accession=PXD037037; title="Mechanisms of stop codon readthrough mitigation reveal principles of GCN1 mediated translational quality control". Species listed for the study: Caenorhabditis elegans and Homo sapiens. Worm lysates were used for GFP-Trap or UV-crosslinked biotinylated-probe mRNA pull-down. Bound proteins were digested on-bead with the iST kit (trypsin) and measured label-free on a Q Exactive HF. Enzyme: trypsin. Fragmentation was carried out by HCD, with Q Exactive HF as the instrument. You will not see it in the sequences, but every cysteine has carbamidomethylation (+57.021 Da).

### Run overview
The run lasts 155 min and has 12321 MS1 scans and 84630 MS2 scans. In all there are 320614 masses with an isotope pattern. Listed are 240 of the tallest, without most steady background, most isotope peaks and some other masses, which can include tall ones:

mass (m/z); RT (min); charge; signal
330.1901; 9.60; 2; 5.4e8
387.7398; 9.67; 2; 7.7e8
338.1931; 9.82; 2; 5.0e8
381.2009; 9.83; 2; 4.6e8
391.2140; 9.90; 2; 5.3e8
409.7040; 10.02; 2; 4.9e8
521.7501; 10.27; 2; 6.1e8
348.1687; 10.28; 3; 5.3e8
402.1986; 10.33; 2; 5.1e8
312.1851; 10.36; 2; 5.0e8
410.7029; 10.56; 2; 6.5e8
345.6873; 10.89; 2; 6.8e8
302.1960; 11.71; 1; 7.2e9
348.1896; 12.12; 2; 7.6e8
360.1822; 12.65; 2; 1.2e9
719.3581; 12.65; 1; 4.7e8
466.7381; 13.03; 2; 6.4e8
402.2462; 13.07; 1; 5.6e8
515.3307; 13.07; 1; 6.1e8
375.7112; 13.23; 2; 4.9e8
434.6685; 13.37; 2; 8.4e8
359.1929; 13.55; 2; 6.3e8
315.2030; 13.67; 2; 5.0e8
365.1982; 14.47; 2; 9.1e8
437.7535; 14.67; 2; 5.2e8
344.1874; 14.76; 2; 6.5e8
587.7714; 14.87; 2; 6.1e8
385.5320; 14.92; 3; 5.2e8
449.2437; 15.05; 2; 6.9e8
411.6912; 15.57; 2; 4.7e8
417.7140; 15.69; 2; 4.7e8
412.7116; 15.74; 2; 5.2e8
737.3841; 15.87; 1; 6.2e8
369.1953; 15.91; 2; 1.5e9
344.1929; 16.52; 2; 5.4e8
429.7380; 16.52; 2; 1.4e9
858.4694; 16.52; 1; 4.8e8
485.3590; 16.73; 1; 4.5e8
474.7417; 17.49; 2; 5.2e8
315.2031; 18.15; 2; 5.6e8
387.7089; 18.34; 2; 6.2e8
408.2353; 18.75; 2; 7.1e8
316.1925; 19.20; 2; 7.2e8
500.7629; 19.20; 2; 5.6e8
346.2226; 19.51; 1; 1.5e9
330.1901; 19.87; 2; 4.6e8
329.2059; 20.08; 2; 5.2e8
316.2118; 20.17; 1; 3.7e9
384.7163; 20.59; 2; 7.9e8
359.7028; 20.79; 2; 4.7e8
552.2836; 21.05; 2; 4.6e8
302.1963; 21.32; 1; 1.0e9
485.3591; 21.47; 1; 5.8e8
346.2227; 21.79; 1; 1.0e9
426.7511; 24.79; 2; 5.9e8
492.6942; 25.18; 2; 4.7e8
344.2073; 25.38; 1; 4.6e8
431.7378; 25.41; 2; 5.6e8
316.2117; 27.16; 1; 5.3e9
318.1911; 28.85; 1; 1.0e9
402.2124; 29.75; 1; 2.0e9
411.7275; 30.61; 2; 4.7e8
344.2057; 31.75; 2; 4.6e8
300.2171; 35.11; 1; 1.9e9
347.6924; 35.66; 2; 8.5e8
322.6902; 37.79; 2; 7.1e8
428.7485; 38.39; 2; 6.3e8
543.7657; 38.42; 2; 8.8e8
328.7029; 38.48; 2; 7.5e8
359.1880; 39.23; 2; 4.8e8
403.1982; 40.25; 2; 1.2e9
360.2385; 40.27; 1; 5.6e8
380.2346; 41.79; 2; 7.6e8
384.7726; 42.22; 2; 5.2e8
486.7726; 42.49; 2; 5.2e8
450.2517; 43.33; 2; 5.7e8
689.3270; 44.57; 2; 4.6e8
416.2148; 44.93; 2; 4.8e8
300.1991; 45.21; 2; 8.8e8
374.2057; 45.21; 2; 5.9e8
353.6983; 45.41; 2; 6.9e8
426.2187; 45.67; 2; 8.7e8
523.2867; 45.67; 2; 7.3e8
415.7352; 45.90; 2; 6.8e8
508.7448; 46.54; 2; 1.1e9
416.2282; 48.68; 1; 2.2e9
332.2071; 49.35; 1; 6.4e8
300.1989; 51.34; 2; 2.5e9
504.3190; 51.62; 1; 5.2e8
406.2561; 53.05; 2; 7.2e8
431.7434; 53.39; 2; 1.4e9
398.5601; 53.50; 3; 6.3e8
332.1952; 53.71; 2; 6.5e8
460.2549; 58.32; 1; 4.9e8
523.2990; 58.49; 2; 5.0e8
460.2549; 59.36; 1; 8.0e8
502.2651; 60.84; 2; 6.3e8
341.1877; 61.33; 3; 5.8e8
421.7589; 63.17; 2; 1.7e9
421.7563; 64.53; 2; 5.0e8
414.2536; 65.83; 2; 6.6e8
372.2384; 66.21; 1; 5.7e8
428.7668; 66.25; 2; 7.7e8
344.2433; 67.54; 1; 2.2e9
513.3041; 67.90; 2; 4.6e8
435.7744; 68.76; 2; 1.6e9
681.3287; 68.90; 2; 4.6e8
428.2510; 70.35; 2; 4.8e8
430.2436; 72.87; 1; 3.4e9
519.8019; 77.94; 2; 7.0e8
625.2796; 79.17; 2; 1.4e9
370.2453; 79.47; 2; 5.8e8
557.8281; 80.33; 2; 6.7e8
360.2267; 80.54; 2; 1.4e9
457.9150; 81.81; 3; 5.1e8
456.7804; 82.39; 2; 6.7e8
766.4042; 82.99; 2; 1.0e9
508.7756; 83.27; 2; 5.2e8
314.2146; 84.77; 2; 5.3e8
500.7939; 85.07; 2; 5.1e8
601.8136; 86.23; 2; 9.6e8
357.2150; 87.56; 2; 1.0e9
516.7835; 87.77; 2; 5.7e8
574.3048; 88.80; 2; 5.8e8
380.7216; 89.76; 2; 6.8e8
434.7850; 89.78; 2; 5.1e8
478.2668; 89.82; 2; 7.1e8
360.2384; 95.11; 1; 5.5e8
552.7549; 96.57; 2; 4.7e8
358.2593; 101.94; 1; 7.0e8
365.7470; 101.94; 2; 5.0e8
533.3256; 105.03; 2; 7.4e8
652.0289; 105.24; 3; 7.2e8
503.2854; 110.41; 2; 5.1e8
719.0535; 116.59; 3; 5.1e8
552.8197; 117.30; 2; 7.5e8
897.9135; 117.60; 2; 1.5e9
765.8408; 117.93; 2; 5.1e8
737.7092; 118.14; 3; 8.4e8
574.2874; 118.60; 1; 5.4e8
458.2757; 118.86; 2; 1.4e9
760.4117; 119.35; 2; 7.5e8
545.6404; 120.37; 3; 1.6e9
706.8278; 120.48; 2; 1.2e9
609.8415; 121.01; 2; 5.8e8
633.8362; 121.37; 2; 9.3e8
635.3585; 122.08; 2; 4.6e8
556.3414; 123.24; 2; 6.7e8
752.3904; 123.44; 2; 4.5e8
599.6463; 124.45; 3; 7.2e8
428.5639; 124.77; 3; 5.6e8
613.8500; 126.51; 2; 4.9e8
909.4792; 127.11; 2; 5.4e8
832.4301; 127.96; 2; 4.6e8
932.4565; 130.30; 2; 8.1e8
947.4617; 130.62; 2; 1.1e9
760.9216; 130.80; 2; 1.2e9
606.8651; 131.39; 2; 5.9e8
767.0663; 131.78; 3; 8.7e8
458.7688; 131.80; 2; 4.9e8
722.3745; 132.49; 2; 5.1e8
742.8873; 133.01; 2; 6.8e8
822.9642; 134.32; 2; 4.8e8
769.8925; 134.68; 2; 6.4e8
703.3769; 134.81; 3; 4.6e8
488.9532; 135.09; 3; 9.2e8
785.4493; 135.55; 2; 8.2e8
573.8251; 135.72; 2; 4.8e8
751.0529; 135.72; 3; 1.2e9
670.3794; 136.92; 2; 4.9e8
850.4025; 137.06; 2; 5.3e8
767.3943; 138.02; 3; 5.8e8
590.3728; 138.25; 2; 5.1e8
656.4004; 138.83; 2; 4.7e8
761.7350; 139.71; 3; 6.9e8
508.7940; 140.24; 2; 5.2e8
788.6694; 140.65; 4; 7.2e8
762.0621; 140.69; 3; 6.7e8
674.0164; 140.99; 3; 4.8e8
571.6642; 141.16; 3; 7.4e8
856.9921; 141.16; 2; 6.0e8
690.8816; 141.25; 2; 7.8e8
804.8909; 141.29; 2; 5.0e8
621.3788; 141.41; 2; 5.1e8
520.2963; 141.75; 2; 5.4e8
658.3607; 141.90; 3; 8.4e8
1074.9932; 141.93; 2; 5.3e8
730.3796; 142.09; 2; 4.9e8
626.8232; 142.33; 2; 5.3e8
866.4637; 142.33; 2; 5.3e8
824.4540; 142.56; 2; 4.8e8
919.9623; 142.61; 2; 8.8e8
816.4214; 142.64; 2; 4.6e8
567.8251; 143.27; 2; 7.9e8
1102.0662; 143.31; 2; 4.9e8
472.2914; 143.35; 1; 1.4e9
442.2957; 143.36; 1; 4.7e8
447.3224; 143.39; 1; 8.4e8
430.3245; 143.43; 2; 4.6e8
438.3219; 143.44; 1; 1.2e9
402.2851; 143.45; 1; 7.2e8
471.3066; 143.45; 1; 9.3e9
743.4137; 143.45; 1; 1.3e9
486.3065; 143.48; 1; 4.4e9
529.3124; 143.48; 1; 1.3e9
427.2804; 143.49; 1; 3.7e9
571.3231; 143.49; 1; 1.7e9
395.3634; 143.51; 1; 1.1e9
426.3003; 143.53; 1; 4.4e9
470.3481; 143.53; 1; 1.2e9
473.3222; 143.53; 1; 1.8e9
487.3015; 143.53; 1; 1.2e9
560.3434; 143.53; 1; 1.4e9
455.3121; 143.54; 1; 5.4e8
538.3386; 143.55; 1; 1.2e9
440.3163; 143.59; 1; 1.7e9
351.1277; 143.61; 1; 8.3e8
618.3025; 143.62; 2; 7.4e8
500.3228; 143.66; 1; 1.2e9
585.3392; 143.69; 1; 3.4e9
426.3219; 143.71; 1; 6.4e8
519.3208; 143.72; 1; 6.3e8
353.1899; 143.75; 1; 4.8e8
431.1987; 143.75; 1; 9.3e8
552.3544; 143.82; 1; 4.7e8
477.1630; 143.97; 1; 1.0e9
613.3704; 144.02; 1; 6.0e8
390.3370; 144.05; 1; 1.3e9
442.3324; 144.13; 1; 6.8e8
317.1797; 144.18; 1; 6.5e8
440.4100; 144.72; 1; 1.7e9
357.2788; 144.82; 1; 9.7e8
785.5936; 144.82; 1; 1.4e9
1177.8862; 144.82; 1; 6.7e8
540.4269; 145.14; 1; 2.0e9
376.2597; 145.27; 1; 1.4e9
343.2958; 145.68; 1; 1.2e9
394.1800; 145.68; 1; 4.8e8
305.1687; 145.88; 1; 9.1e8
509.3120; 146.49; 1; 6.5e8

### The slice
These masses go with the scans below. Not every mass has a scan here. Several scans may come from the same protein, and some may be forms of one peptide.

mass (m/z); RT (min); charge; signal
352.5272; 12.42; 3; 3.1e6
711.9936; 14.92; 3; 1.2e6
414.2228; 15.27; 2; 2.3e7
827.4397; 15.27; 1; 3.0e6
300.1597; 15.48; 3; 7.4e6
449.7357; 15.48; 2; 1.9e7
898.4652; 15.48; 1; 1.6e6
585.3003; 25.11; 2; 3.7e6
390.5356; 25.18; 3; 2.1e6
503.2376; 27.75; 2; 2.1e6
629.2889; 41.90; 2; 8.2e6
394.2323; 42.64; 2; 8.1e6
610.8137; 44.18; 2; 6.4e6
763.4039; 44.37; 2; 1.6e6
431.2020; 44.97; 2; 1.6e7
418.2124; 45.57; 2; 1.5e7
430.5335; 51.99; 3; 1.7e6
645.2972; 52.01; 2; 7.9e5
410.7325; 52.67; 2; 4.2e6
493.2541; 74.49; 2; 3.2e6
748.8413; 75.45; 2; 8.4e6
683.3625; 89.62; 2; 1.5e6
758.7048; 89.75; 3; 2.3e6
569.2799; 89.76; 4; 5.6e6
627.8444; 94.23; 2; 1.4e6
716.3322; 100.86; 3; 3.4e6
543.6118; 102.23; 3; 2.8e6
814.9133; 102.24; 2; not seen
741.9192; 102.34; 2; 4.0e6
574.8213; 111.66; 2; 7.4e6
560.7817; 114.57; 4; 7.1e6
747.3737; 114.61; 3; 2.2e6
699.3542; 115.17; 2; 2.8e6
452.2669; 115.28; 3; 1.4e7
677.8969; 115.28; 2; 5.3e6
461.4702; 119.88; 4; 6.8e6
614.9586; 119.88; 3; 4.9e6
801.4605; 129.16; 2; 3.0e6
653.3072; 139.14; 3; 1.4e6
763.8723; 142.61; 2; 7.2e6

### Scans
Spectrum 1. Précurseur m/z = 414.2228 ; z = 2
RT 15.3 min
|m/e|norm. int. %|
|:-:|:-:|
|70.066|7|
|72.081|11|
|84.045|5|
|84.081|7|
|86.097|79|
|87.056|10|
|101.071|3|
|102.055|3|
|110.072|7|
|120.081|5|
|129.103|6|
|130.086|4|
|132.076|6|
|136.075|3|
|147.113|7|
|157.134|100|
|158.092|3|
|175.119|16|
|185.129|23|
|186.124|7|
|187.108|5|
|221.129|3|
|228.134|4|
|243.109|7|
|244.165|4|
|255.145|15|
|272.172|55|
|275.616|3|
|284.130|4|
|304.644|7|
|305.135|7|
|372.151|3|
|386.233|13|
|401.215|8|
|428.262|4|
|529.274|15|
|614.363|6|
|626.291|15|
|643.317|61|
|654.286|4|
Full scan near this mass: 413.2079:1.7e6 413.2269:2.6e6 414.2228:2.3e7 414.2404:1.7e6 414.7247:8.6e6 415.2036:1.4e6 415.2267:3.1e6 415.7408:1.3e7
Match: ALNQEPR - very high
Protein: 26S proteasome non-ATPase regulatory subunit 14 (rpn-11, O76577)
Fragment annotation: {"P immonium": 70.066, "E-H2O immonium": 84.045, "L/I immonium": 86.097, "N immonium": 87.056, "Q immonium": 101.071, "E immonium": 102.055, "a2": 157.134, "y1-NH3": 158.092, "y1": 175.119, "b2": 185.129, "int. LN": 228.134, "int. NQ": 243.109, "y2-NH3": 255.145, "y2": 272.172, "int. NQE": 372.151, "y3": 401.215, "y4": 529.274, "y5-NH3": 626.291, "y5": 643.317}

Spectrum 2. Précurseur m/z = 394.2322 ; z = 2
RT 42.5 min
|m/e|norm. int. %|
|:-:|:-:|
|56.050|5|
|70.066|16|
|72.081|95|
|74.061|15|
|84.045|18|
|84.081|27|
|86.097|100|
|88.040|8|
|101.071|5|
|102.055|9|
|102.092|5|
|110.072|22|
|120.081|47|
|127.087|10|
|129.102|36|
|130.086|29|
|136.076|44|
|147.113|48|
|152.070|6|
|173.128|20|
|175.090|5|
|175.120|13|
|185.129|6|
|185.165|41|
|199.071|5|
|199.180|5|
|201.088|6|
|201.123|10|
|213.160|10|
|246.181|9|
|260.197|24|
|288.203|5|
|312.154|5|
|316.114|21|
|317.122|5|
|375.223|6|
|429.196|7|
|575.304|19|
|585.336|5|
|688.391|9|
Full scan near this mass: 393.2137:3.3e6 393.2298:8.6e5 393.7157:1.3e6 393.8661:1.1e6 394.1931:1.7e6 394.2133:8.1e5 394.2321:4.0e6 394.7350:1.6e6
Match: VLAEDIK - high
Protein: Long-chain-fatty-acid--CoA ligase (acs-13, Q9N302)
Fragment annotation: {"V immonium": 72.081, "E-H2O immonium": 84.045, "K-NH3 immonium": 84.081, "L/I immonium": 86.097, "D immonium": 88.040, "E immonium": 102.055, "y1-H2O": 129.102, "y1-NH3": 130.086, "y1": 147.113, "int. LA": 185.129, "a2": 185.165, "int. AE": 201.088, "b2": 213.160, "y2": 260.197, "int. AED": 316.114, "y3": 375.223, "int. LAED": 429.196, "y5": 575.304, "y6": 688.391}

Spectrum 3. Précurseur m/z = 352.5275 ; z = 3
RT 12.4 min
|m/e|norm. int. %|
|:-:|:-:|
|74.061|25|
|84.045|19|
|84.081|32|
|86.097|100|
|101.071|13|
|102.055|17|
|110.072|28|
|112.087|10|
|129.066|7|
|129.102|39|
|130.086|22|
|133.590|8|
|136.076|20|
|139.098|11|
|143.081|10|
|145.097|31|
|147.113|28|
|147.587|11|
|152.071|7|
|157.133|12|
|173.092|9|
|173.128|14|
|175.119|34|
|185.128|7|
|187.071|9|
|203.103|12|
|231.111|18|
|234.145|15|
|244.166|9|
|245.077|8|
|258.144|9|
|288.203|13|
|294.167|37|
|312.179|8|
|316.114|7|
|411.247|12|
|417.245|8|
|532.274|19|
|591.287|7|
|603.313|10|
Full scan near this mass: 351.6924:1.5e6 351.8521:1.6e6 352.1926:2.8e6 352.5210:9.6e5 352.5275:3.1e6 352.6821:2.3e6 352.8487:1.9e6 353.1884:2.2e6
Match: unknown

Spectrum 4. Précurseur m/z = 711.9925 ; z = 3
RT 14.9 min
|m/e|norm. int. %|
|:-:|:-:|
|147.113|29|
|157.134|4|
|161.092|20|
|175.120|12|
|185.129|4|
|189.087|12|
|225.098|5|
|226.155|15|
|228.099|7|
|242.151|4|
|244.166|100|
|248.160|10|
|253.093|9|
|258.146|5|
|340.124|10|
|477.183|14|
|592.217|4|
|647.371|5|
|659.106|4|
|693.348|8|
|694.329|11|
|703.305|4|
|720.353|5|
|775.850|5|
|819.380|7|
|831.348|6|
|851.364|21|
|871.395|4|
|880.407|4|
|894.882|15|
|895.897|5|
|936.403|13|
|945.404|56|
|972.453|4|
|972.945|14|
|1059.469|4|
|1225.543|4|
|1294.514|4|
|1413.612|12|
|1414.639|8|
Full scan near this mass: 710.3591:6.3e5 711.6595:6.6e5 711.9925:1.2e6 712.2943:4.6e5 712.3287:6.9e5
Match: TSGGASPREESPAADHSHDPK as its M+1 isotope - high
Protein: J domain-containing protein (dnj-14, E5QCE7)
Fragment annotation: {"y1": 147.113, "a2": 161.092, "b2": 189.087, "int. HS": 225.098, "y2-H2O": 226.155, "b3-H2O": 228.099, "y2": 244.166, "int. DH": 253.093, "int. DHS": 340.124, "int. DHSH": 477.183, "b16^2+": 775.850, "y16-H2O^2+": 871.395, "y16^2+": 880.407, "b19-H2O^2+": 936.403, "b19^2+": 945.404, "y19^2+": 972.945, "b11": 1059.469, "b15": 1413.612}

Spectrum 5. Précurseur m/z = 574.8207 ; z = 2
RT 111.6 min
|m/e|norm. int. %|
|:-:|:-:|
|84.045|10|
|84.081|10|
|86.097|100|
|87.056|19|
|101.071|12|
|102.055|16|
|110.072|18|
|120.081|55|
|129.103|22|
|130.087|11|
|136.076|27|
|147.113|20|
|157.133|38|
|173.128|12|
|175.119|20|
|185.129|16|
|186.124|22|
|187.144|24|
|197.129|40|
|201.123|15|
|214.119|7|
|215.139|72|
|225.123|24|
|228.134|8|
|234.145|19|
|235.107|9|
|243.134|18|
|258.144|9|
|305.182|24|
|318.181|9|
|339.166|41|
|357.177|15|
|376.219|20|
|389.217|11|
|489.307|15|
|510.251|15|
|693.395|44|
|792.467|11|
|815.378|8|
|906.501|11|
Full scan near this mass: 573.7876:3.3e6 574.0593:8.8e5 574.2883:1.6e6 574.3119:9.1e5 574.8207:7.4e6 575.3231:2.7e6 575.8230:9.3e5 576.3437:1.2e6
Match: ELNVGFLAASK - very high
Protein: Putative choline-phosphate cytidylyltransferase (pcyt-1, P49583)
Fragment annotation: {"E-H2O immonium": 84.045, "K-NH3 immonium": 84.081, "L/I immonium": 86.097, "N immonium": 87.056, "a1": 102.055, "F immonium": 120.081, "y1-H2O": 129.103, "y1-NH3": 130.087, "y1": 147.113, "int. LA-CO": 157.133, "int. LA": 185.129, "int. NV-CO": 186.124, "int. NV": 214.119, "a2": 215.139, "b2-H2O": 225.123, "int. LN": 228.134, "y2": 234.145, "b2": 243.134, "y3": 305.182, "int. GFL": 318.181, "b3-H2O": 339.166, "b3": 357.177, "y4": 376.219, "int. GFLA": 389.217, "y5": 489.307, "y7": 693.395, "y8": 792.467, "y9": 906.501}

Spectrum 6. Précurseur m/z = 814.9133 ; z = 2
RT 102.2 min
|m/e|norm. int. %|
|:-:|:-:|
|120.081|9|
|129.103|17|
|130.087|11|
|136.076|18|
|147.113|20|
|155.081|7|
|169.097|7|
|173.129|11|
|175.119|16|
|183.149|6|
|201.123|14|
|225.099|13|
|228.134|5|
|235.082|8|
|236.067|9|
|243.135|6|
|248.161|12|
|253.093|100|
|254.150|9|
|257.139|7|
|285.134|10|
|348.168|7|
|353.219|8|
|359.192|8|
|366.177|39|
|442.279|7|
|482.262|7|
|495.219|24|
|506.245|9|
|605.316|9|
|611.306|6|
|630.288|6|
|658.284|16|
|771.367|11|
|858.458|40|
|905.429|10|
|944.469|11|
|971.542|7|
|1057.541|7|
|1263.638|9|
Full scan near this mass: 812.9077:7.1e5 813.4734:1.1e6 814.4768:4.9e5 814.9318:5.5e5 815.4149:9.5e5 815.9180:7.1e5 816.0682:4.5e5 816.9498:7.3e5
Match: DHLEYLPGVVEETK - very high
Protein: N-acylethanolamine-hydrolyzing acid amidase (Y55D5A.3, Q9GUI1)
Fragment annotation: {"y1-H2O": 129.103, "y1-NH3": 130.087, "Y immonium": 136.076, "y1": 147.113, "int. PG": 155.081, "a2": 225.099, "b2-H2O": 235.082, "int. LE": 243.135, "y2": 248.161, "b2": 253.093, "int. PGV": 254.150, "b3-H2O": 348.168, "int. PGVV": 353.219, "y3-H2O": 359.192, "b3": 366.177, "int. PGVVE": 482.262, "b4": 495.219, "y4": 506.245, "y5": 605.316, "int. PGVVEE": 611.306, "a5": 630.288, "b5": 658.284, "b6": 771.367, "y8": 858.458, "y9": 971.542, "y11": 1263.638}

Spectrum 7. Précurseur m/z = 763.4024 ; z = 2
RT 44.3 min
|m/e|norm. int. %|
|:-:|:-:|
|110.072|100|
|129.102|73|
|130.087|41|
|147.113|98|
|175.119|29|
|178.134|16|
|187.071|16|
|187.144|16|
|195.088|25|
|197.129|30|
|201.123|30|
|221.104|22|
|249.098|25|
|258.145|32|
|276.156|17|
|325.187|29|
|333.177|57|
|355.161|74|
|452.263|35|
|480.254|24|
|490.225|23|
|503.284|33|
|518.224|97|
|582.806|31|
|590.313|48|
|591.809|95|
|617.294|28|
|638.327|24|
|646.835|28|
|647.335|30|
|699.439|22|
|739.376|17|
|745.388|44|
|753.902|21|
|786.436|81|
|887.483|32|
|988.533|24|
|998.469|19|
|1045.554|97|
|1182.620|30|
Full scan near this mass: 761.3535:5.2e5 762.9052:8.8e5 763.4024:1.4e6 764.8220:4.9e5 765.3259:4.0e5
Match: LTQHGTTPVSGLGEK as its M+1 isotope - high
Protein: Nucleoporin_N domain-containing protein (npp-8, Q95Y15)
Fragment annotation: {"H immonium": 110.072, "y1-H2O": 129.102, "y1-NH3": 130.087, "y1": 147.113, "int. GE": 187.071, "a2": 187.144, "int. HG": 195.088, "b2-H2O": 197.129, "y2-H2O": 258.145, "y2": 276.156, "b3-H2O": 325.187, "y3": 333.177, "a4": 452.263, "b4": 480.254, "y5": 503.284, "y12-H2O^2+": 582.806, "y6": 590.313, "y12^2+": 591.809, "b6": 638.327, "y13-H2O^2+": 646.835, "y13-H2O^2+ M+1": 647.335, "b7": 739.376, "prec-H2O^2+": 753.902, "y8": 786.436, "y9": 887.483, "y10": 988.533, "y11": 1045.554, "y12": 1182.620}

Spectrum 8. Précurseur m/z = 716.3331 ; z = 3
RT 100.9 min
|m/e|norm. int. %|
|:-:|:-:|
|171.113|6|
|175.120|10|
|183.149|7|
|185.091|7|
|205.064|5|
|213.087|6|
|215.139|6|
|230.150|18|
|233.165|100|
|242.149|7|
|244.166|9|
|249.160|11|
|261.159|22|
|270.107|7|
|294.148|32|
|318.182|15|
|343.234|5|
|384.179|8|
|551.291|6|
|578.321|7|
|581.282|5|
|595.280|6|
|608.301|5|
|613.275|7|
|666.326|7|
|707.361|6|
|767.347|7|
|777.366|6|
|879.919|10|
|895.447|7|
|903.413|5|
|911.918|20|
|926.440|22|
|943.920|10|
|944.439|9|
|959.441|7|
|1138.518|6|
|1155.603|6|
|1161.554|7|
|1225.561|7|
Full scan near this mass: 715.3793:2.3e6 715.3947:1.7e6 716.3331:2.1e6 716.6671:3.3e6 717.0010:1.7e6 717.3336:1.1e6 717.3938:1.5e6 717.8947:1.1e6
Match: HSHLYELQ[+0.9840]PDPYDFTQR - moderate
Protein: EKC/KEOPS complex subunit TPRKB (CELE_W03F8.4, O44566), if the peptide is right
Fragment annotation: {"y1": 175.120, "b6^2+": 384.179, "y4": 551.291, "y5": 666.326, "b6": 767.347, "y7": 926.440, "y9": 1138.518}

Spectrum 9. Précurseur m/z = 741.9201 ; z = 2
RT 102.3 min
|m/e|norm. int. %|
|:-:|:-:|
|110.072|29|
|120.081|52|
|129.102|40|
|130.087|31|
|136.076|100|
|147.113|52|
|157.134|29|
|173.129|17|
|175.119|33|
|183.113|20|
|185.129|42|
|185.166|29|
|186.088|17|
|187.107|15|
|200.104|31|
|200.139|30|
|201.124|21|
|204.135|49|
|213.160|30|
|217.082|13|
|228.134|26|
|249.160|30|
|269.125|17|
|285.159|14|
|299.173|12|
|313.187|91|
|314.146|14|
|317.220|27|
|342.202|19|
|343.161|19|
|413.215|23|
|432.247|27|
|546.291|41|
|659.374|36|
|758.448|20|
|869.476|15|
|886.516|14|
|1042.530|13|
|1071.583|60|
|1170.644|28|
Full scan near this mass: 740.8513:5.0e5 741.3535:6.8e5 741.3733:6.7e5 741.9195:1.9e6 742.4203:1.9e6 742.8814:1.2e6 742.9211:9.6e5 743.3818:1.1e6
Match: IAQVGQQVINDIGK - very high
Protein: Short-chain dehydrogenase/reductase 3 (dhs-4, O18030)
Fragment annotation: {"y1-H2O": 129.102, "y1-NH3": 130.087, "y1": 147.113, "a2": 157.134, "b2": 185.129, "int. VI-CO": 185.166, "int. GQ": 186.088, "y2-NH3": 187.107, "int. AQ": 200.104, "int. QV-CO": 200.139, "y2": 204.135, "int. VI": 213.160, "int. QV": 228.134, "int. AQV": 299.173, "b3": 313.187, "int. GQQ": 314.146, "y3": 317.220, "int. IND": 343.161, "int. QVGQ": 413.215, "y4": 432.247, "y5": 546.291, "y6": 659.374, "y7": 758.448, "y8-NH3": 869.476, "y10": 1071.583, "y11": 1170.644}

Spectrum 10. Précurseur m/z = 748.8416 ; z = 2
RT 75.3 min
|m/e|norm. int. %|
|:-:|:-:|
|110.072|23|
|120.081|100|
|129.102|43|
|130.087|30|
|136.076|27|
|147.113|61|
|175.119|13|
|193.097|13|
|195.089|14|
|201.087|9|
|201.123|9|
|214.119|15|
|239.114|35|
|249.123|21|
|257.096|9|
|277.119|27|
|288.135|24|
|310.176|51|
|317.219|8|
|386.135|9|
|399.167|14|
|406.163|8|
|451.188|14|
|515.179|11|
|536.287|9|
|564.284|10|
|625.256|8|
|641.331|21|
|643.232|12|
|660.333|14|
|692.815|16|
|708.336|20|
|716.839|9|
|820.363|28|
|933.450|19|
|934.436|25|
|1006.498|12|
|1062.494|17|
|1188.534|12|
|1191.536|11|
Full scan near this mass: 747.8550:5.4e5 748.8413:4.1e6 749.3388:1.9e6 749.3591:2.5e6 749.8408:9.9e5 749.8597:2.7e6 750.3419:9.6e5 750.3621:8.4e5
Match: GTFEELCNNDAVK - very high
Protein: Long-chain-fatty-acid--CoA ligase (acs-13, Q9N302)
Fragment annotation: {"F immonium": 120.081, "y1-H2O": 129.102, "y1-NH3": 130.087, "y1": 147.113, "b3-H2O": 288.135, "y3": 317.219, "int. FEE": 406.163, "y6": 660.333, "y7": 820.363, "y8": 933.450, "y9": 1062.494, "y10": 1191.536}

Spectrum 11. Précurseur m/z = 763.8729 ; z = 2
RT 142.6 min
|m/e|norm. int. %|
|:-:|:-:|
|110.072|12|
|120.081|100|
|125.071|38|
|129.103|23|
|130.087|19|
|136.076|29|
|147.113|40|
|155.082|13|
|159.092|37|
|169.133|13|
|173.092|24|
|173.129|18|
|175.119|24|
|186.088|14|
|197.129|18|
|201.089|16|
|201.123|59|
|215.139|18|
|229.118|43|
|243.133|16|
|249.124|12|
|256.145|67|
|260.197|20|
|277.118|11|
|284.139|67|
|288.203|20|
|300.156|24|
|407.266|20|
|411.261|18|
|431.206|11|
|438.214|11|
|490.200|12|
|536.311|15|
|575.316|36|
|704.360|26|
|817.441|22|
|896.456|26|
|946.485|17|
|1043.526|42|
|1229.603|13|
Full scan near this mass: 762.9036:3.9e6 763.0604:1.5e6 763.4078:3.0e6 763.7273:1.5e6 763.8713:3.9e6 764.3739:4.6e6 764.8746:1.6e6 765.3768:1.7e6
Match: EAPWFCTVEFLK - very high
Protein: Putative choline-phosphate cytidylyltransferase (pcyt-1, P49583)
Fragment annotation: {"F immonium": 120.081, "y1-H2O": 129.103, "y1-NH3": 130.087, "y1": 147.113, "W immonium": 159.092, "a2": 173.092, "b2": 201.089, "y2": 260.197, "y3": 407.266, "int. PWF": 431.206, "int. CTVE": 490.200, "y4": 536.311, "y7": 896.456, "y8": 1043.526, "y9": 1229.603}

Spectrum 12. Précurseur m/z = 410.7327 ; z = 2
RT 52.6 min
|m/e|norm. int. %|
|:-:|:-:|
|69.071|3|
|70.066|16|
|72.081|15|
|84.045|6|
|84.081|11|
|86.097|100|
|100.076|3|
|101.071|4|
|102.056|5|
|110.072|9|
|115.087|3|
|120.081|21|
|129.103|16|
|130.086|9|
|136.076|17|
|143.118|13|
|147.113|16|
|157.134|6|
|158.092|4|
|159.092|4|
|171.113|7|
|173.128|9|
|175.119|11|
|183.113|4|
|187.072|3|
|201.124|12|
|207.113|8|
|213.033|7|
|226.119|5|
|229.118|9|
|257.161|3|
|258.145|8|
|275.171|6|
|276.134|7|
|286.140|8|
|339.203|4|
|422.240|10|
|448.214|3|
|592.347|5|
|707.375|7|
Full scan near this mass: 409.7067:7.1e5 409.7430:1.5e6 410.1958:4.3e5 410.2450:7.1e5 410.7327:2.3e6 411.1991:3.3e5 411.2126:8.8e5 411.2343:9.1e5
Match: IDAVFQK - high
Protein: Putative UDP-glucuronosyltransferase ugt-58 (ugt-58, Q20086)
Fragment annotation: {"V immonium": 72.081, "Q-NH3 immonium": 84.045, "K-NH3 immonium": 84.081, "L/I immonium": 86.097, "Q immonium": 101.071, "F immonium": 120.081, "y1-H2O": 129.103, "y1-NH3": 130.086, "int. AV-CO": 143.118, "y1": 147.113, "int. AV": 171.113, "int. DA": 187.072, "a2": 201.124, "b2": 229.118, "y2-H2O": 257.161, "y2-NH3": 258.145, "y2": 275.171, "int. FQ": 276.134, "int. DAV": 286.140, "y3": 422.240, "y5": 592.347, "y6": 707.375}

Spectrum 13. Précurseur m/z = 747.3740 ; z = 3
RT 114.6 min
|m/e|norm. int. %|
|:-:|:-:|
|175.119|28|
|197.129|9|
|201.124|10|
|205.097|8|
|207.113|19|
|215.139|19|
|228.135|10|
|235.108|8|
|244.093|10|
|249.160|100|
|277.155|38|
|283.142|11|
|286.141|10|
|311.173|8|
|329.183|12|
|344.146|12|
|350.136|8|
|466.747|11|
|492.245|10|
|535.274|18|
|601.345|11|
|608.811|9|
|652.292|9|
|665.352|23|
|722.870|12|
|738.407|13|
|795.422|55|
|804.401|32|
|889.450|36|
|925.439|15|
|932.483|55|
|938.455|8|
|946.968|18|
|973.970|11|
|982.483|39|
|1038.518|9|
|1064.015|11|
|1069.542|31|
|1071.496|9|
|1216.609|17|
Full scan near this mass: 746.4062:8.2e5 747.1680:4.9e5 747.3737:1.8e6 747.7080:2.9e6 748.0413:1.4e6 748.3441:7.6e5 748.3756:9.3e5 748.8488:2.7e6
Match: IYADGIYDLFHHGHANQLR - very high
Protein: Putative choline-phosphate cytidylyltransferase (pcyt-1, P49583)
Fragment annotation: {"y1": 175.119, "int. YA-CO": 207.113, "int. YA": 235.108, "int. ADG": 244.093, "a2": 249.160, "b2": 277.155, "int. DGI": 286.141, "int. YAD": 350.136, "y8^2+": 466.747, "y9^2+": 535.274, "y5": 601.345, "y10^2+": 608.811, "y11^2+": 665.352, "y12^2+": 722.870, "y6": 738.407, "y7": 795.422, "y13^2+": 804.401, "y15^2+": 889.450, "y8": 932.483, "y16-NH3^2+": 938.455, "y16^2+": 946.968, "y17-NH3^2+": 973.970, "y17^2+": 982.483, "y18^2+": 1064.015, "y9": 1069.542, "y10": 1216.609}

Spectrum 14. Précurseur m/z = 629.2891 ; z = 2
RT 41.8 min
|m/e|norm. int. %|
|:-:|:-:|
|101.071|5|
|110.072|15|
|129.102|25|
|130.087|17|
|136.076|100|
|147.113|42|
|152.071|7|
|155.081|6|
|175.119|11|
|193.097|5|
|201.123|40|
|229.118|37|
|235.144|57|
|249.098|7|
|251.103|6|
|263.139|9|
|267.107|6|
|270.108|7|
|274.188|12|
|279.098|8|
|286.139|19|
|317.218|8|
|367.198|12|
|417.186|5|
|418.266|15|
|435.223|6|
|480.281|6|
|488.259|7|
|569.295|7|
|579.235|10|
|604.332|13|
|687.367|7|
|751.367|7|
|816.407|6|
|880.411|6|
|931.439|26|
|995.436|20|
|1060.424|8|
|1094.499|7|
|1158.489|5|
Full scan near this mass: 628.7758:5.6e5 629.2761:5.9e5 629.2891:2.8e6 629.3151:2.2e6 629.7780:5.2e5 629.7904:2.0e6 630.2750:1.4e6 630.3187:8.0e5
Match: VYDEM[+15.9949]GETGLK - very high
Protein: J domain-containing protein (dnj-14, E5QCE7)
Fragment annotation: {"y1-H2O": 129.102, "y1-NH3": 130.087, "Y immonium": 136.076, "y1": 147.113, "a2": 235.144, "int. YD-CO": 251.103, "b2": 263.139, "int. YD": 279.098, "y3": 317.218, "y4": 418.266, "y6": 604.332, "y7-CH4SO": 687.367, "y7": 751.367, "y8-CH4SO": 816.407, "y8": 880.411, "y9-CH4SO": 931.439, "y9": 995.436, "y10-CH4SO": 1094.499, "y10": 1158.489}

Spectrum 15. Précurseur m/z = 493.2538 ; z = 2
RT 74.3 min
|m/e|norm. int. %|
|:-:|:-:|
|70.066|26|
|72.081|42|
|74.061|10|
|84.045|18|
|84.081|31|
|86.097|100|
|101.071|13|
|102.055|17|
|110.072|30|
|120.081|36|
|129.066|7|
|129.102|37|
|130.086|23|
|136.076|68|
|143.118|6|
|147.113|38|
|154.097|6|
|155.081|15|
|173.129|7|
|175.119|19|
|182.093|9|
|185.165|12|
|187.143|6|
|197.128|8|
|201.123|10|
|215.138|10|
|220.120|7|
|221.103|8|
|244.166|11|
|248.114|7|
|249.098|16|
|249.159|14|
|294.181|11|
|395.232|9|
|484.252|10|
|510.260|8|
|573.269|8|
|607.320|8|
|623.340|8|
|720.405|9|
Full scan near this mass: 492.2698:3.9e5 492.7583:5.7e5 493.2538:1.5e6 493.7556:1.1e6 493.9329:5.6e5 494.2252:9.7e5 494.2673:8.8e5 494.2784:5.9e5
Match: QAYLDTFK - very high
Protein: Putative UDP-glucuronosyltransferase ugt-58 (ugt-58, Q20086)
Fragment annotation: {"T immonium": 74.061, "Q-NH3 immonium": 84.045, "K-NH3 immonium": 84.081, "L/I immonium": 86.097, "a1": 101.071, "F immonium": 120.081, "y1-H2O": 129.102, "y1-NH3": 130.086, "Y immonium": 136.076, "y1": 147.113, "b2-H2O": 182.093, "y2": 294.181, "y3": 395.232, "prec-H2O^2+": 484.252, "y4": 510.260, "b5-H2O": 573.269, "y5": 623.340}

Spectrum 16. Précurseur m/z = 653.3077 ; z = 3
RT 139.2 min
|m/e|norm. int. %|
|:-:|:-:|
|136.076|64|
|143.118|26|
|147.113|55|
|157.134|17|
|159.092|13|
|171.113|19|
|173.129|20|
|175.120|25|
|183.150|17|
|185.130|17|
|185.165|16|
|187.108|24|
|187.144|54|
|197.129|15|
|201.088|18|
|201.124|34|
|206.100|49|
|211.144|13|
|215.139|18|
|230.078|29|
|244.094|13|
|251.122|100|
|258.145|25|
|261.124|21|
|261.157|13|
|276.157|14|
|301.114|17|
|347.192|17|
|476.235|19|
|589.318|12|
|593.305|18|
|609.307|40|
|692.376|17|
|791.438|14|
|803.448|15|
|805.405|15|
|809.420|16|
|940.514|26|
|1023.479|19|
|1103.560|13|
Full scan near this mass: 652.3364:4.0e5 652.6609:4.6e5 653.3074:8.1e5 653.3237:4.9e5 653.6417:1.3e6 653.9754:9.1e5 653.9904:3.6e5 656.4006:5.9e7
Match: MFNDAEFYHTLIEAEK - very high
Protein: Gamma-glutamyltranspeptidase 1 (CELE_Y7A9A.1, O18256)
Fragment annotation: {"Y immonium": 136.076, "y1": 147.113, "a2": 251.122, "y2-H2O": 258.145, "y2": 276.157, "int. NDA": 301.114, "y3": 347.192, "y4": 476.235, "y5": 589.318, "y7": 803.448, "y8": 940.514, "y9": 1103.560}

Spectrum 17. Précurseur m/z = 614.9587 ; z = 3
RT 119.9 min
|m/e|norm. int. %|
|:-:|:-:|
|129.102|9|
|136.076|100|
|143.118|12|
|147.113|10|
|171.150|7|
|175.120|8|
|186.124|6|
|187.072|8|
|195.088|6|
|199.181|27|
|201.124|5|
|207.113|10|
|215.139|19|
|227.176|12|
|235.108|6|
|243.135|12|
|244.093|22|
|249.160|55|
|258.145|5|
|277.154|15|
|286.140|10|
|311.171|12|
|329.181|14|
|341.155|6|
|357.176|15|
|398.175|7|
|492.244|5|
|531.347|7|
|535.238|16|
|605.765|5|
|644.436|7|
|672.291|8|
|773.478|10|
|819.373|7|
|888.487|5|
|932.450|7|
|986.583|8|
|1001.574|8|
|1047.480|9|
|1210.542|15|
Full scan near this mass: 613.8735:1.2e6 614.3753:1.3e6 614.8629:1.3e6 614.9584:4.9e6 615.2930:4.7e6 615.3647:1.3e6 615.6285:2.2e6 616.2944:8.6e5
Compared with scan 13, the neutral mass is about 397.25 Da lighter. Shared peaks include that scan's b2. Shifted by that mass: scan 13's y6 to 341.155 (y3 here), y7 to 398.175 (y4 here), y8 to 535.238 (y5 here), y9 to 672.291 (y6 here), y10 to 819.373 (y7 here).
Match: IYADGIYDLFHHGHAN - very high
Protein: Putative choline-phosphate cytidylyltransferase (pcyt-1, P49583)
Fragment annotation: {"Y immonium": 136.076, "y2-NH3": 187.072, "int. HG": 195.088, "int. YA-CO": 207.113, "int. YA": 235.108, "int. ADG": 244.093, "a2": 249.160, "b2": 277.154, "int. DGI": 286.140, "y3": 341.155, "int. ADGI": 357.176, "y4": 398.175, "y5": 535.238, "y10^2+": 605.765, "y6": 672.291, "y7": 819.373, "y8": 932.450, "y9": 1047.480, "y10": 1210.542}

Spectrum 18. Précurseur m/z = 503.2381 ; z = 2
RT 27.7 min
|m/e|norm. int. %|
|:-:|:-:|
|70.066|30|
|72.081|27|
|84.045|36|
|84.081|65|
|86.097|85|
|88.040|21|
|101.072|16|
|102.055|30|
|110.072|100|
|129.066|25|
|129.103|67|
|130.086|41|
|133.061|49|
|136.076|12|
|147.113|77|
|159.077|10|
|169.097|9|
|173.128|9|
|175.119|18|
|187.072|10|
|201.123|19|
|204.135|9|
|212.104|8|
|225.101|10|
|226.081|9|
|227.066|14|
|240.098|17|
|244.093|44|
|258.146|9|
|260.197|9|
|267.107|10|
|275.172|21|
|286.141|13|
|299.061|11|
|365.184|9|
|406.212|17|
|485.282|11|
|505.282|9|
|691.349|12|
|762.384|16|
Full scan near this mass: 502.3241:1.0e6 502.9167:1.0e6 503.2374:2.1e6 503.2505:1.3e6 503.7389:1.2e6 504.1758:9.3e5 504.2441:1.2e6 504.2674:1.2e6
Match: DQAGEVCVK - very high
Protein: Long-chain-fatty-acid--CoA ligase (acs-13, Q9N302)
Fragment annotation: {"V immonium": 72.081, "E-H2O immonium": 84.045, "K-NH3 immonium": 84.081, "a1": 88.040, "Q immonium": 101.072, "E immonium": 102.055, "y1-H2O": 129.103, "y1-NH3": 130.086, "y1": 147.113, "b2-H2O": 226.081, "b2-NH3": 227.066, "b2": 244.093, "int. GEV": 286.141, "y3": 406.212, "y4": 505.282, "y6": 691.349, "y7": 762.384}

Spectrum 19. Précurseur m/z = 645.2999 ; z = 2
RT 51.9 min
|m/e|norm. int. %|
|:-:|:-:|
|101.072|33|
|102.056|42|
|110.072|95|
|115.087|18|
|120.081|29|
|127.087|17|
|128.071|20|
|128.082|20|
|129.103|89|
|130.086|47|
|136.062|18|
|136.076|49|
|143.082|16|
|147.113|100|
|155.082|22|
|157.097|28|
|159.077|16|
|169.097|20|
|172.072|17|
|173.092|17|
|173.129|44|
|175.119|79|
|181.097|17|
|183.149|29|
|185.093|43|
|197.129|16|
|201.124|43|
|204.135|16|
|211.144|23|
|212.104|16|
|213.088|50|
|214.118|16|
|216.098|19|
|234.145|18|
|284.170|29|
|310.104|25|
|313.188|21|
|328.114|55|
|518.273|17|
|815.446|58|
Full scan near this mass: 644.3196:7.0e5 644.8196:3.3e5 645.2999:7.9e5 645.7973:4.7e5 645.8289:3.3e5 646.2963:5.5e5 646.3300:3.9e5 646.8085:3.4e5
Match: DPDM[+15.9949]PTVSFHK - very high
Protein: Cell death abnormality protein 1 (ced-1, Q9XWD6)
Fragment annotation: {"H immonium": 110.072, "F immonium": 120.081, "y1-H2O": 129.103, "y1-NH3": 130.086, "y1": 147.113, "int. TV-CO": 173.129, "a2": 185.093, "int. TV": 201.124, "b2": 213.088, "y2": 284.170, "b3-H2O": 310.104, "b3": 328.114, "y4": 518.273, "y7": 815.446}

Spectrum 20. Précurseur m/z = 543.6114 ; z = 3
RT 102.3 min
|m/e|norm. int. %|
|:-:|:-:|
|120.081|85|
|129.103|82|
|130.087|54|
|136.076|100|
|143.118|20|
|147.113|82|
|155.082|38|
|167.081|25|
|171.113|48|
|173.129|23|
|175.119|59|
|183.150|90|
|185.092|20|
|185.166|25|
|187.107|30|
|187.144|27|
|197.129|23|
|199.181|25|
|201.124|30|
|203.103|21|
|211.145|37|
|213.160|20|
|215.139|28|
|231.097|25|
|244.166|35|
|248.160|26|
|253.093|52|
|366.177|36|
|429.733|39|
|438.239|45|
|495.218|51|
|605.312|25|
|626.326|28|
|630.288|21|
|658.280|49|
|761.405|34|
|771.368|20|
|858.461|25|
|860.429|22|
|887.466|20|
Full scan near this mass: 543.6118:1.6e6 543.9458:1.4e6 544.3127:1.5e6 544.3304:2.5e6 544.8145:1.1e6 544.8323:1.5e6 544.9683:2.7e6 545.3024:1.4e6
Same neutral mass as scan 6, at another charge and at about the same time. The peaks in common include scan 6's b3, b4, b5, b6, y1, y2, y5 and y8.
Match: DHLEYLPGVVEETK - very high
Protein: N-acylethanolamine-hydrolyzing acid amidase (Y55D5A.3, Q9GUI1)
Fragment annotation: {"y1-H2O": 129.103, "y1-NH3": 130.087, "Y immonium": 136.076, "y1": 147.113, "y2": 248.160, "b2": 253.093, "b3": 366.177, "y8^2+": 429.733, "b4": 495.218, "y5": 605.312, "a5": 630.288, "b5": 658.280, "y7": 761.405, "b6": 771.368, "y8": 858.461}

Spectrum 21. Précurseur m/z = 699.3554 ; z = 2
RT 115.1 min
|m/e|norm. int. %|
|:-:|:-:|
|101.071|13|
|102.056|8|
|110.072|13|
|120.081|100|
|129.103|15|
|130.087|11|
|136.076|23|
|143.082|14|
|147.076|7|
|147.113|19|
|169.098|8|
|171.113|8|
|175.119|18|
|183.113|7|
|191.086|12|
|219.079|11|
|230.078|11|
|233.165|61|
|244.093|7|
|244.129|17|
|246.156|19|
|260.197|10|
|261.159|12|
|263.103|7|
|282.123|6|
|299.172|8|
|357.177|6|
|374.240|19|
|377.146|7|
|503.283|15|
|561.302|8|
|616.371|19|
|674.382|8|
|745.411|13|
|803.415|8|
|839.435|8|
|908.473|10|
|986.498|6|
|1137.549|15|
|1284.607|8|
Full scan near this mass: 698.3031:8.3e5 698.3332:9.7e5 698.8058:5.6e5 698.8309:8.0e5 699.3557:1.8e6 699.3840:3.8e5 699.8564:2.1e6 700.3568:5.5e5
Match: IFDNYELENLK - very high
Protein: G Protein, Alpha subunit (gpa-17, Q9N4F4)
Fragment annotation: {"E immonium": 102.056, "F immonium": 120.081, "y1-H2O": 129.103, "y1-NH3": 130.087, "Y immonium": 136.076, "y1": 147.113, "int. DN": 230.078, "a2": 233.165, "int. EN": 244.093, "y2": 260.197, "b2": 261.159, "int. FD": 263.103, "int. LEN": 357.177, "y3": 374.240, "int. FDN": 377.146, "y4": 503.283, "y5": 616.371, "y6": 745.411, "y7": 908.473, "y9": 1137.549, "y10": 1284.607}

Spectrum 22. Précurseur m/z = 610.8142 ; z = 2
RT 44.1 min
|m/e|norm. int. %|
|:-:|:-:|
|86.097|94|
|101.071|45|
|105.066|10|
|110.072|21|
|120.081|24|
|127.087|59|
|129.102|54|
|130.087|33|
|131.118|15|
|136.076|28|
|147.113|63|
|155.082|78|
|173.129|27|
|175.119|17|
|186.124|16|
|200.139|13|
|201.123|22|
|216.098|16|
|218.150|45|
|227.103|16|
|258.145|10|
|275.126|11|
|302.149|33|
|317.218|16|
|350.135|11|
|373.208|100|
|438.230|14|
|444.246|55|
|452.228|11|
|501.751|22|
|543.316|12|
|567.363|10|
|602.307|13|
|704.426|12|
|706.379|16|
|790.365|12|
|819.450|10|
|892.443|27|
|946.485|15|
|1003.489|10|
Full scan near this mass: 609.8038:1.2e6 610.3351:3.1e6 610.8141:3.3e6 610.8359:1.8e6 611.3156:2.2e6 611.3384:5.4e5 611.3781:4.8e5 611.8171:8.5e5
Match: LSQGEYVAPEK - very high
Protein: Long-chain-fatty-acid--CoA ligase (acs-13, Q9N302)
Fragment annotation: {"L/I immonium": 86.097, "Q immonium": 101.071, "y1-H2O": 129.102, "y1-NH3": 130.087, "Y immonium": 136.076, "y1": 147.113, "a2": 173.129, "b2": 201.123, "int. SQ": 216.098, "int. PE": 227.103, "y2-H2O": 258.145, "int. GEY": 350.135, "y3": 373.208, "y4": 444.246, "y9-H2O^2+": 501.751, "y5": 543.316, "y6": 706.379, "y8": 892.443}

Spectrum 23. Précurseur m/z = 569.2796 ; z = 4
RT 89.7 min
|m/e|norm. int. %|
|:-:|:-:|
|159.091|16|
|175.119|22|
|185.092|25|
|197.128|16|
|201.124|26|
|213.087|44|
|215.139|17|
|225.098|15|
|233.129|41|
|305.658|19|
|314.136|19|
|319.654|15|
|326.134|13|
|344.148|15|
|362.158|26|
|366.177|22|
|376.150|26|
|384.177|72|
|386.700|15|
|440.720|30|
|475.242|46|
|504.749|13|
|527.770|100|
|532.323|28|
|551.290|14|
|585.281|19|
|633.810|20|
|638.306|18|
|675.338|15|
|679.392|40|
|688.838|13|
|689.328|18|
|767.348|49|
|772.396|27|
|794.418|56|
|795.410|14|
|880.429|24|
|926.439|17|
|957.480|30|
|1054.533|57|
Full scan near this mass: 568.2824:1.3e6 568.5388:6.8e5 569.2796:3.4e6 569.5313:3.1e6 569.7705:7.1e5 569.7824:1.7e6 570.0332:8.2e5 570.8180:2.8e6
Match: HSHLYELQPDPYDFTQRK - very high
Protein: EKC/KEOPS complex subunit TPRKB (CELE_W03F8.4, O44566)
Fragment annotation: {"int. PD-CO": 185.092, "int. PD": 213.087, "b2": 225.098, "b5^2+": 319.654, "b3-H2O": 344.148, "b3": 362.158, "int. DPY": 376.150, "b6^2+": 384.177, "b7^2+": 440.720, "b4": 475.242, "b8^2+": 504.749, "y8^2+": 527.770, "y4": 532.323, "y9^2+": 585.281, "y10^2+": 633.810, "b5": 638.306, "y5": 679.392, "y11-H2O^2+": 688.838, "y11-NH3^2+": 689.328, "b6": 767.348, "y6": 794.418, "b7": 880.429, "y7": 957.480, "y8": 1054.533}

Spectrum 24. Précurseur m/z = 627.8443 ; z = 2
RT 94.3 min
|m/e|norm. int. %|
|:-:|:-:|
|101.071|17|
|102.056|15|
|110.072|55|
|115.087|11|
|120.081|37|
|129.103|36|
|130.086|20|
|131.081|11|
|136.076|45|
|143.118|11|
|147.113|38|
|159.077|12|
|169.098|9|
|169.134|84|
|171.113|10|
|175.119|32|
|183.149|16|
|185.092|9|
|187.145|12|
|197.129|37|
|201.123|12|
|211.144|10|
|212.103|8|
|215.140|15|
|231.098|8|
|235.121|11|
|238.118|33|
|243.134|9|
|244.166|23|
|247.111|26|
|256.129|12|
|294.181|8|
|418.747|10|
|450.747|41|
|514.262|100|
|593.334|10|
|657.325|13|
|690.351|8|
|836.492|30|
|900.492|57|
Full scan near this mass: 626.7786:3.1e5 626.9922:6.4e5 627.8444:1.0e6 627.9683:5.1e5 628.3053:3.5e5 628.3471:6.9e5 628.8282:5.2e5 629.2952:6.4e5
Match: GTPVPLM[+15.9949]EGLPK - very high
Protein: EKC/KEOPS complex subunit TPRKB (CELE_W03F8.4, O44566)
Fragment annotation: {"E immonium": 102.056, "y1-H2O": 129.103, "y1-NH3": 130.086, "a2": 131.081, "y1": 147.113, "b2": 159.077, "b3-H2O": 238.118, "y2": 244.166, "b3": 256.129, "int. PVP": 294.181, "y8-CH4SO^2+": 418.747, "y8^2+": 450.747, "int. PLM[+15.9949]EGL": 657.325, "y6": 690.351, "y8-CH4SO": 836.492, "y8": 900.492}

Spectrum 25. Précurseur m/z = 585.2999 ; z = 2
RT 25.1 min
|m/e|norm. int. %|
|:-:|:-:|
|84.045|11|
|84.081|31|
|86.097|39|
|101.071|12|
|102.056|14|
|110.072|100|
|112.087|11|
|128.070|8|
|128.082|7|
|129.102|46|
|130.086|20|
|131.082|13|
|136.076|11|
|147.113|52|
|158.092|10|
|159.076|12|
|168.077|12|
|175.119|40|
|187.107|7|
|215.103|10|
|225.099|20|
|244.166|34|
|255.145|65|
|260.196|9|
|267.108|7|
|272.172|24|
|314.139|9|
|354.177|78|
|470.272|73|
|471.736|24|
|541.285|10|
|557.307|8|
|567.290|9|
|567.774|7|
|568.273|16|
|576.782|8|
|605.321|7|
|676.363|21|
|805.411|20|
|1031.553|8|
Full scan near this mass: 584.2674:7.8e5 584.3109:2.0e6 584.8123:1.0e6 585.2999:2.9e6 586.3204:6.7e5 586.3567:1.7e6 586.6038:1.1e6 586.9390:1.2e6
Match: LNHEATSLER - very high
Protein: Nucleoporin_N domain-containing protein (npp-8, Q95Y15)
Fragment annotation: {"E-H2O immonium": 84.045, "L/I immonium": 86.097, "E immonium": 102.056, "H immonium": 110.072, "R-NH3 immonium": 112.087, "y1-NH3": 158.092, "y1": 175.119, "y8^2+": 471.736, "prec-NH3^2+": 576.782, "y5": 605.321, "y6": 676.363, "y7": 805.411}

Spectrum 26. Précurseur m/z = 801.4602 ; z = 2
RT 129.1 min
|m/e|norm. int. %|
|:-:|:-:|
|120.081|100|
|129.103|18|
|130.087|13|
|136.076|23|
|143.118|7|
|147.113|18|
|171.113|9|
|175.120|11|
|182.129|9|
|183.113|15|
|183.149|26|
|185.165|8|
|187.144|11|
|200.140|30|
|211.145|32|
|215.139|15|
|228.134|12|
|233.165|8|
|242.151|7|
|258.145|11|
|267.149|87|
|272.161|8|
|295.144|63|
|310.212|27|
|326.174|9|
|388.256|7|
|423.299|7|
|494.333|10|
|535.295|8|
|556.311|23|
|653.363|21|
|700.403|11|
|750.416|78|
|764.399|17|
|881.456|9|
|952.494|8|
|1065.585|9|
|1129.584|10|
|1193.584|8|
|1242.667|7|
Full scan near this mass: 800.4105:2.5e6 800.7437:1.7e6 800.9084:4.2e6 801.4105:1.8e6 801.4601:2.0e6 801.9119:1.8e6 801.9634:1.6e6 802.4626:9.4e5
Match: QVPIVIAMPPPPSQK - very high
Protein: J domain-containing protein (dnj-14, E5QCE7)
Fragment annotation: {"y1-H2O": 129.103, "y1-NH3": 130.087, "y1": 147.113, "a2": 200.140, "b2": 228.134, "y2-NH3": 258.145, "int. VPI": 310.212, "int. PIVI": 423.299, "int. PIVIA": 494.333, "y5": 556.311, "y6": 653.363, "y7": 750.416, "y8": 881.456, "y9": 952.494, "y10": 1065.585}
Looks chimeric with: FFLTDNVTQM[+15.9949]LQK, charge 2, m/z 800.91; its peaks: b2 295.144, y3 388.256, y4 535.295, y6 764.399, y10 1193.584

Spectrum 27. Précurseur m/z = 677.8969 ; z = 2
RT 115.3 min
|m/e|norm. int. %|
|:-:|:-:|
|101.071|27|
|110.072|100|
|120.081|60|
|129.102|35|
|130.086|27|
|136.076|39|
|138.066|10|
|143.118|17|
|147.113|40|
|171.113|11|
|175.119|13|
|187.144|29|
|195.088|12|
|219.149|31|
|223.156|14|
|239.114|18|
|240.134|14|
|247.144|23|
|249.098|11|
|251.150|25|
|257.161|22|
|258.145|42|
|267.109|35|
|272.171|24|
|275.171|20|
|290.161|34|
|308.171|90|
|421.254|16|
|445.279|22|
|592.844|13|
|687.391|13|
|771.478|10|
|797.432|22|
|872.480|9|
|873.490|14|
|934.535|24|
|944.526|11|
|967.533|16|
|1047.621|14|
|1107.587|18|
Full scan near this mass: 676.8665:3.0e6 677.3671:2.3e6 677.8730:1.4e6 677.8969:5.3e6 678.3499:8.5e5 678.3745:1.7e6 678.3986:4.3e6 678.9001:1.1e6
Match: GLHLYNVLGIQK - very high
Protein: J domain-containing protein (dnj-14, E5QCE7)
Fragment annotation: {"Q immonium": 101.071, "H immonium": 110.072, "y1-H2O": 129.102, "y1-NH3": 130.086, "Y immonium": 136.076, "a2": 143.118, "y1": 147.113, "b2": 171.113, "int. LH-CO": 223.156, "int. LH": 251.150, "y2-H2O": 257.161, "y2-NH3": 258.145, "y2": 275.171, "b3-H2O": 290.161, "b3": 308.171, "b4": 421.254, "y4": 445.279, "y10^2+": 592.844, "y7": 771.478, "b7": 797.432, "y8": 934.535, "b9": 967.533, "y9": 1047.621}

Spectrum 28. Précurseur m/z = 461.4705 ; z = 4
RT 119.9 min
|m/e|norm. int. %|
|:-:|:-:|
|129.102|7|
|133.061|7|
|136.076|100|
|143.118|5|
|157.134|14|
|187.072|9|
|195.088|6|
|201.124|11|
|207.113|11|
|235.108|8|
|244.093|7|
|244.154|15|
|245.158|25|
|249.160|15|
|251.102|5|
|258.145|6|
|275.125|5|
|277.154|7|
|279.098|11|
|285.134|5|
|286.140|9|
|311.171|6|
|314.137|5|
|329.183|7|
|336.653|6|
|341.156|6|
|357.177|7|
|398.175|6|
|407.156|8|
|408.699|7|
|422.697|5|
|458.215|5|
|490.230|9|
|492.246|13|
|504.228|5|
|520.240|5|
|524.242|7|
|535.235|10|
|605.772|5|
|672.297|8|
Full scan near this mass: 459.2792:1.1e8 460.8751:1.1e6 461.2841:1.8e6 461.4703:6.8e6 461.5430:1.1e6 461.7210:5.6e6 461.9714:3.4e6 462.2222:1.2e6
Same neutral mass as scan 17, at another charge and at about the same time. Shared peaks include scan 17's b2, y3, y4, y5, y6 and y10^2+.
Match: IYADGIYDLFHHGHAN - very high
Protein: Putative choline-phosphate cytidylyltransferase (pcyt-1, P49583)
Fragment annotation: {"y1": 133.061, "Y immonium": 136.076, "y2-NH3": 187.072, "int. HG": 195.088, "int. YA-CO": 207.113, "int. YA": 235.108, "int. ADG": 244.093, "a2": 249.160, "int. YD-CO": 251.102, "int. HH": 275.125, "b2": 277.154, "int. YD": 279.098, "int. FH": 285.134, "int. DGI": 286.140, "y6^2+": 336.653, "y3": 341.156, "int. ADGI": 357.177, "y4": 398.175, "int. YADG": 407.156, "y8-NH3^2+": 458.215, "a5": 492.246, "b5": 520.240, "y9^2+": 524.242, "y5": 535.235, "y10^2+": 605.772, "y6": 672.297}

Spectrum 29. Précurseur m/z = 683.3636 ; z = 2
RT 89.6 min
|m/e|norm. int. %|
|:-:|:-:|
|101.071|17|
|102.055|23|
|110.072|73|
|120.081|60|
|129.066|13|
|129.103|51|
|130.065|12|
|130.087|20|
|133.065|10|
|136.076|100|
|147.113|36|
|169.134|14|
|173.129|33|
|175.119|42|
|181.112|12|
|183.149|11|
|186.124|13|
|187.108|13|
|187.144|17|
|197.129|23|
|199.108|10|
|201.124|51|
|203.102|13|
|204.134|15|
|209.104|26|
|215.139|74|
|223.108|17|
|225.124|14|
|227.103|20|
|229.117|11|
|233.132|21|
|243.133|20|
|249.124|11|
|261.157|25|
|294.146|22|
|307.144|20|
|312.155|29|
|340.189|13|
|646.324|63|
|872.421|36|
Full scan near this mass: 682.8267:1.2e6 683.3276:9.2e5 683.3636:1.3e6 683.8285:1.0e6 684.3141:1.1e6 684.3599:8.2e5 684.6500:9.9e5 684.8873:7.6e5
Match: HADDILNINVGGK - high
Protein: Potassium channel tetramerisation-type BTB domain-containing protein (CELE_F59F3.6, Q8MQ13)
Fragment annotation: {"H immonium": 110.072, "y1-H2O": 129.103, "y1-NH3": 130.087, "y1": 147.113, "a2": 181.112, "y2-H2O": 186.124, "y2-NH3": 187.108, "y2": 204.134, "b2": 209.104, "y3": 261.157}

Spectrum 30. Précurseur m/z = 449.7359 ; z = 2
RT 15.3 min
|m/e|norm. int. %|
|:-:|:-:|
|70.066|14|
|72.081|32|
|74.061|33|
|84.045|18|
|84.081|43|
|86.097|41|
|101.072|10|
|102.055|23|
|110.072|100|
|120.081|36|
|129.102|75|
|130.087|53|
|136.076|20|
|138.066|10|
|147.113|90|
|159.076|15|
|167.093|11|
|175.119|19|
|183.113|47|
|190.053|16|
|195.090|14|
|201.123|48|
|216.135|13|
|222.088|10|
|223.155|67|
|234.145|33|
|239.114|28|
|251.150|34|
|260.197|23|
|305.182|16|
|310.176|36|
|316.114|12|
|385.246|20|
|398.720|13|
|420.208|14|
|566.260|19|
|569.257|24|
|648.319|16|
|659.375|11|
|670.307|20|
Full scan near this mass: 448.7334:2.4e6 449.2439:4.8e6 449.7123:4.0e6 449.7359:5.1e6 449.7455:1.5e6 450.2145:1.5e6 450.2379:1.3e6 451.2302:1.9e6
Match: HIADEVSK - very high
Protein: 26S proteasome non-ATPase regulatory subunit 14 (rpn-11, O76577)
Fragment annotation: {"V immonium": 72.081, "E-H2O immonium": 84.045, "K-NH3 immonium": 84.081, "L/I immonium": 86.097, "E immonium": 102.055, "H immonium": 110.072, "y1-H2O": 129.102, "y1-NH3": 130.087, "y1": 147.113, "y2-H2O": 216.135, "a2": 223.155, "y2": 234.145, "b2": 251.150, "int. ADE": 316.114, "b5": 566.260, "y6": 648.319}

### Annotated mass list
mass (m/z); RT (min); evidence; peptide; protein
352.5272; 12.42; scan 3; unknown; -
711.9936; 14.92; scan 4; TSGGASPREESPAADHSHDPK as its M+1 isotope; dnj-14
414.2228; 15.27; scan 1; ALNQEPR; rpn-11
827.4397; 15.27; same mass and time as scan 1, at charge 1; ALNQEPR; rpn-11
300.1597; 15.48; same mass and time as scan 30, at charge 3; HIADEVSK; rpn-11
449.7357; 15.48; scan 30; HIADEVSK; rpn-11
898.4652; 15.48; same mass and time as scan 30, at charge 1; HIADEVSK; rpn-11
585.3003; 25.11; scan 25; LNHEATSLER; npp-8
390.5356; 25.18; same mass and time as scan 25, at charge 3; LNHEATSLER; npp-8
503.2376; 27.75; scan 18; DQAGEVCVK; acs-13
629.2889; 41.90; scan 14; VYDEM[+15.9949]GETGLK; dnj-14
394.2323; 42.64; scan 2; VLAEDIK; acs-13
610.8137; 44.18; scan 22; LSQGEYVAPEK; acs-13
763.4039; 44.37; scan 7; LTQHGTTPVSGLGEK as its M+1 isotope; npp-8
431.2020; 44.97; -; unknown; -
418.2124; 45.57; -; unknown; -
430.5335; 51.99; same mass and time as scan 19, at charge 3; DPDM[+15.9949]PTVSFHK; ced-1
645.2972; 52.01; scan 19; DPDM[+15.9949]PTVSFHK; ced-1
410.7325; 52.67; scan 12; IDAVFQK; ugt-58
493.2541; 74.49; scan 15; QAYLDTFK; ugt-58
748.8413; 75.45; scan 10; GTFEELCNNDAVK; acs-13
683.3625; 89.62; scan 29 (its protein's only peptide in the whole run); HADDILNINVGGK; Potassium channel tetramerisation-type BTB domain-containing protein (Q8MQ13) (rests on one peptide)
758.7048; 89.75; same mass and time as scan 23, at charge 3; HSHLYELQPDPYDFTQRK; EKC/KEOPS complex subunit TPRKB (O44566)
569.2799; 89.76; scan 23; HSHLYELQPDPYDFTQRK; EKC/KEOPS complex subunit TPRKB (O44566)
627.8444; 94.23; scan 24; GTPVPLM[+15.9949]EGLPK; EKC/KEOPS complex subunit TPRKB (O44566)
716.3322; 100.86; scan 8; HSHLYELQ[+0.9840]PDPYDFTQR (uncertain); EKC/KEOPS complex subunit TPRKB (O44566), if the peptide is right
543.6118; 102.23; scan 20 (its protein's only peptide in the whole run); DHLEYLPGVVEETK; Y55D5A.3 (rests on one peptide)
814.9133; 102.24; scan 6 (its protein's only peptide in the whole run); DHLEYLPGVVEETK; Y55D5A.3 (rests on one peptide)
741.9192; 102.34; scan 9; IAQVGQQVINDIGK; dhs-4
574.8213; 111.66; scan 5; ELNVGFLAASK; pcyt-1
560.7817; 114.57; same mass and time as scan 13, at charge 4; IYADGIYDLFHHGHANQLR; pcyt-1
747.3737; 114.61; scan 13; IYADGIYDLFHHGHANQLR; pcyt-1
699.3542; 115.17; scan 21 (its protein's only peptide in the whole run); IFDNYELENLK; gpa-17 (rests on one peptide)
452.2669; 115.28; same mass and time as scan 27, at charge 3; GLHLYNVLGIQK; dnj-14
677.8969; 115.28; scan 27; GLHLYNVLGIQK; dnj-14
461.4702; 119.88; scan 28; IYADGIYDLFHHGHAN; pcyt-1
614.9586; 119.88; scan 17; IYADGIYDLFHHGHAN; pcyt-1
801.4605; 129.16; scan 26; QVPIVIAMPPPPSQK; dnj-14
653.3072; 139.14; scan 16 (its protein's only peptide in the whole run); MFNDAEFYHTLIEAEK; Gamma-glutamyltranspeptidase 1 (O18256) (rests on one peptide)
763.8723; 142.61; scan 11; EAPWFCTVEFLK; pcyt-1

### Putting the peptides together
- Scans 1 and 30: 2 peptides of 26S proteasome non-ATPase regulatory subunit 14 (rpn-11, O76577). These scans cover residues 171-177 and 285-292 of its 312 residues.
- Scans 2, 10, 18 and 22: 4 peptides of Long-chain-fatty-acid--CoA ligase (acs-13, Q9N302). These scans cover residues 371-377, 525-533, 584-594 and 641-653 of its 719 residues.
- Scans 4, 14, 26 and 27: 4 peptides of J domain-containing protein (dnj-14, E5QCE7). These scans cover residues 14-34, 36-47, 99-109 and 200-214 of its 217 residues.
- Scans 5, 11, 13, 17 and 28: 4 peptides of Putative choline-phosphate cytidylyltransferase (pcyt-1, P49583). These scans cover residues 83-101, 152-163 and 233-243 of its 362 residues.
- Scans 7 and 25: 2 peptides of Nucleoporin_N domain-containing protein (npp-8, Q95Y15). These scans cover residues 38-52 and 729-738 of its 1340 residues.
- Scans 12 and 15: 2 peptides of Putative UDP-glucuronosyltransferase ugt-58 (ugt-58, Q20086). These scans cover residues 223-229 and 314-321 of its 533 residues.
- Scans 23 and 24: 2 peptides of EKC/KEOPS complex subunit TPRKB (CELE_W03F8.4, O44566). These scans cover residues 3-20 and 134-145 of its 183 residues. Scan 8 may belong here too.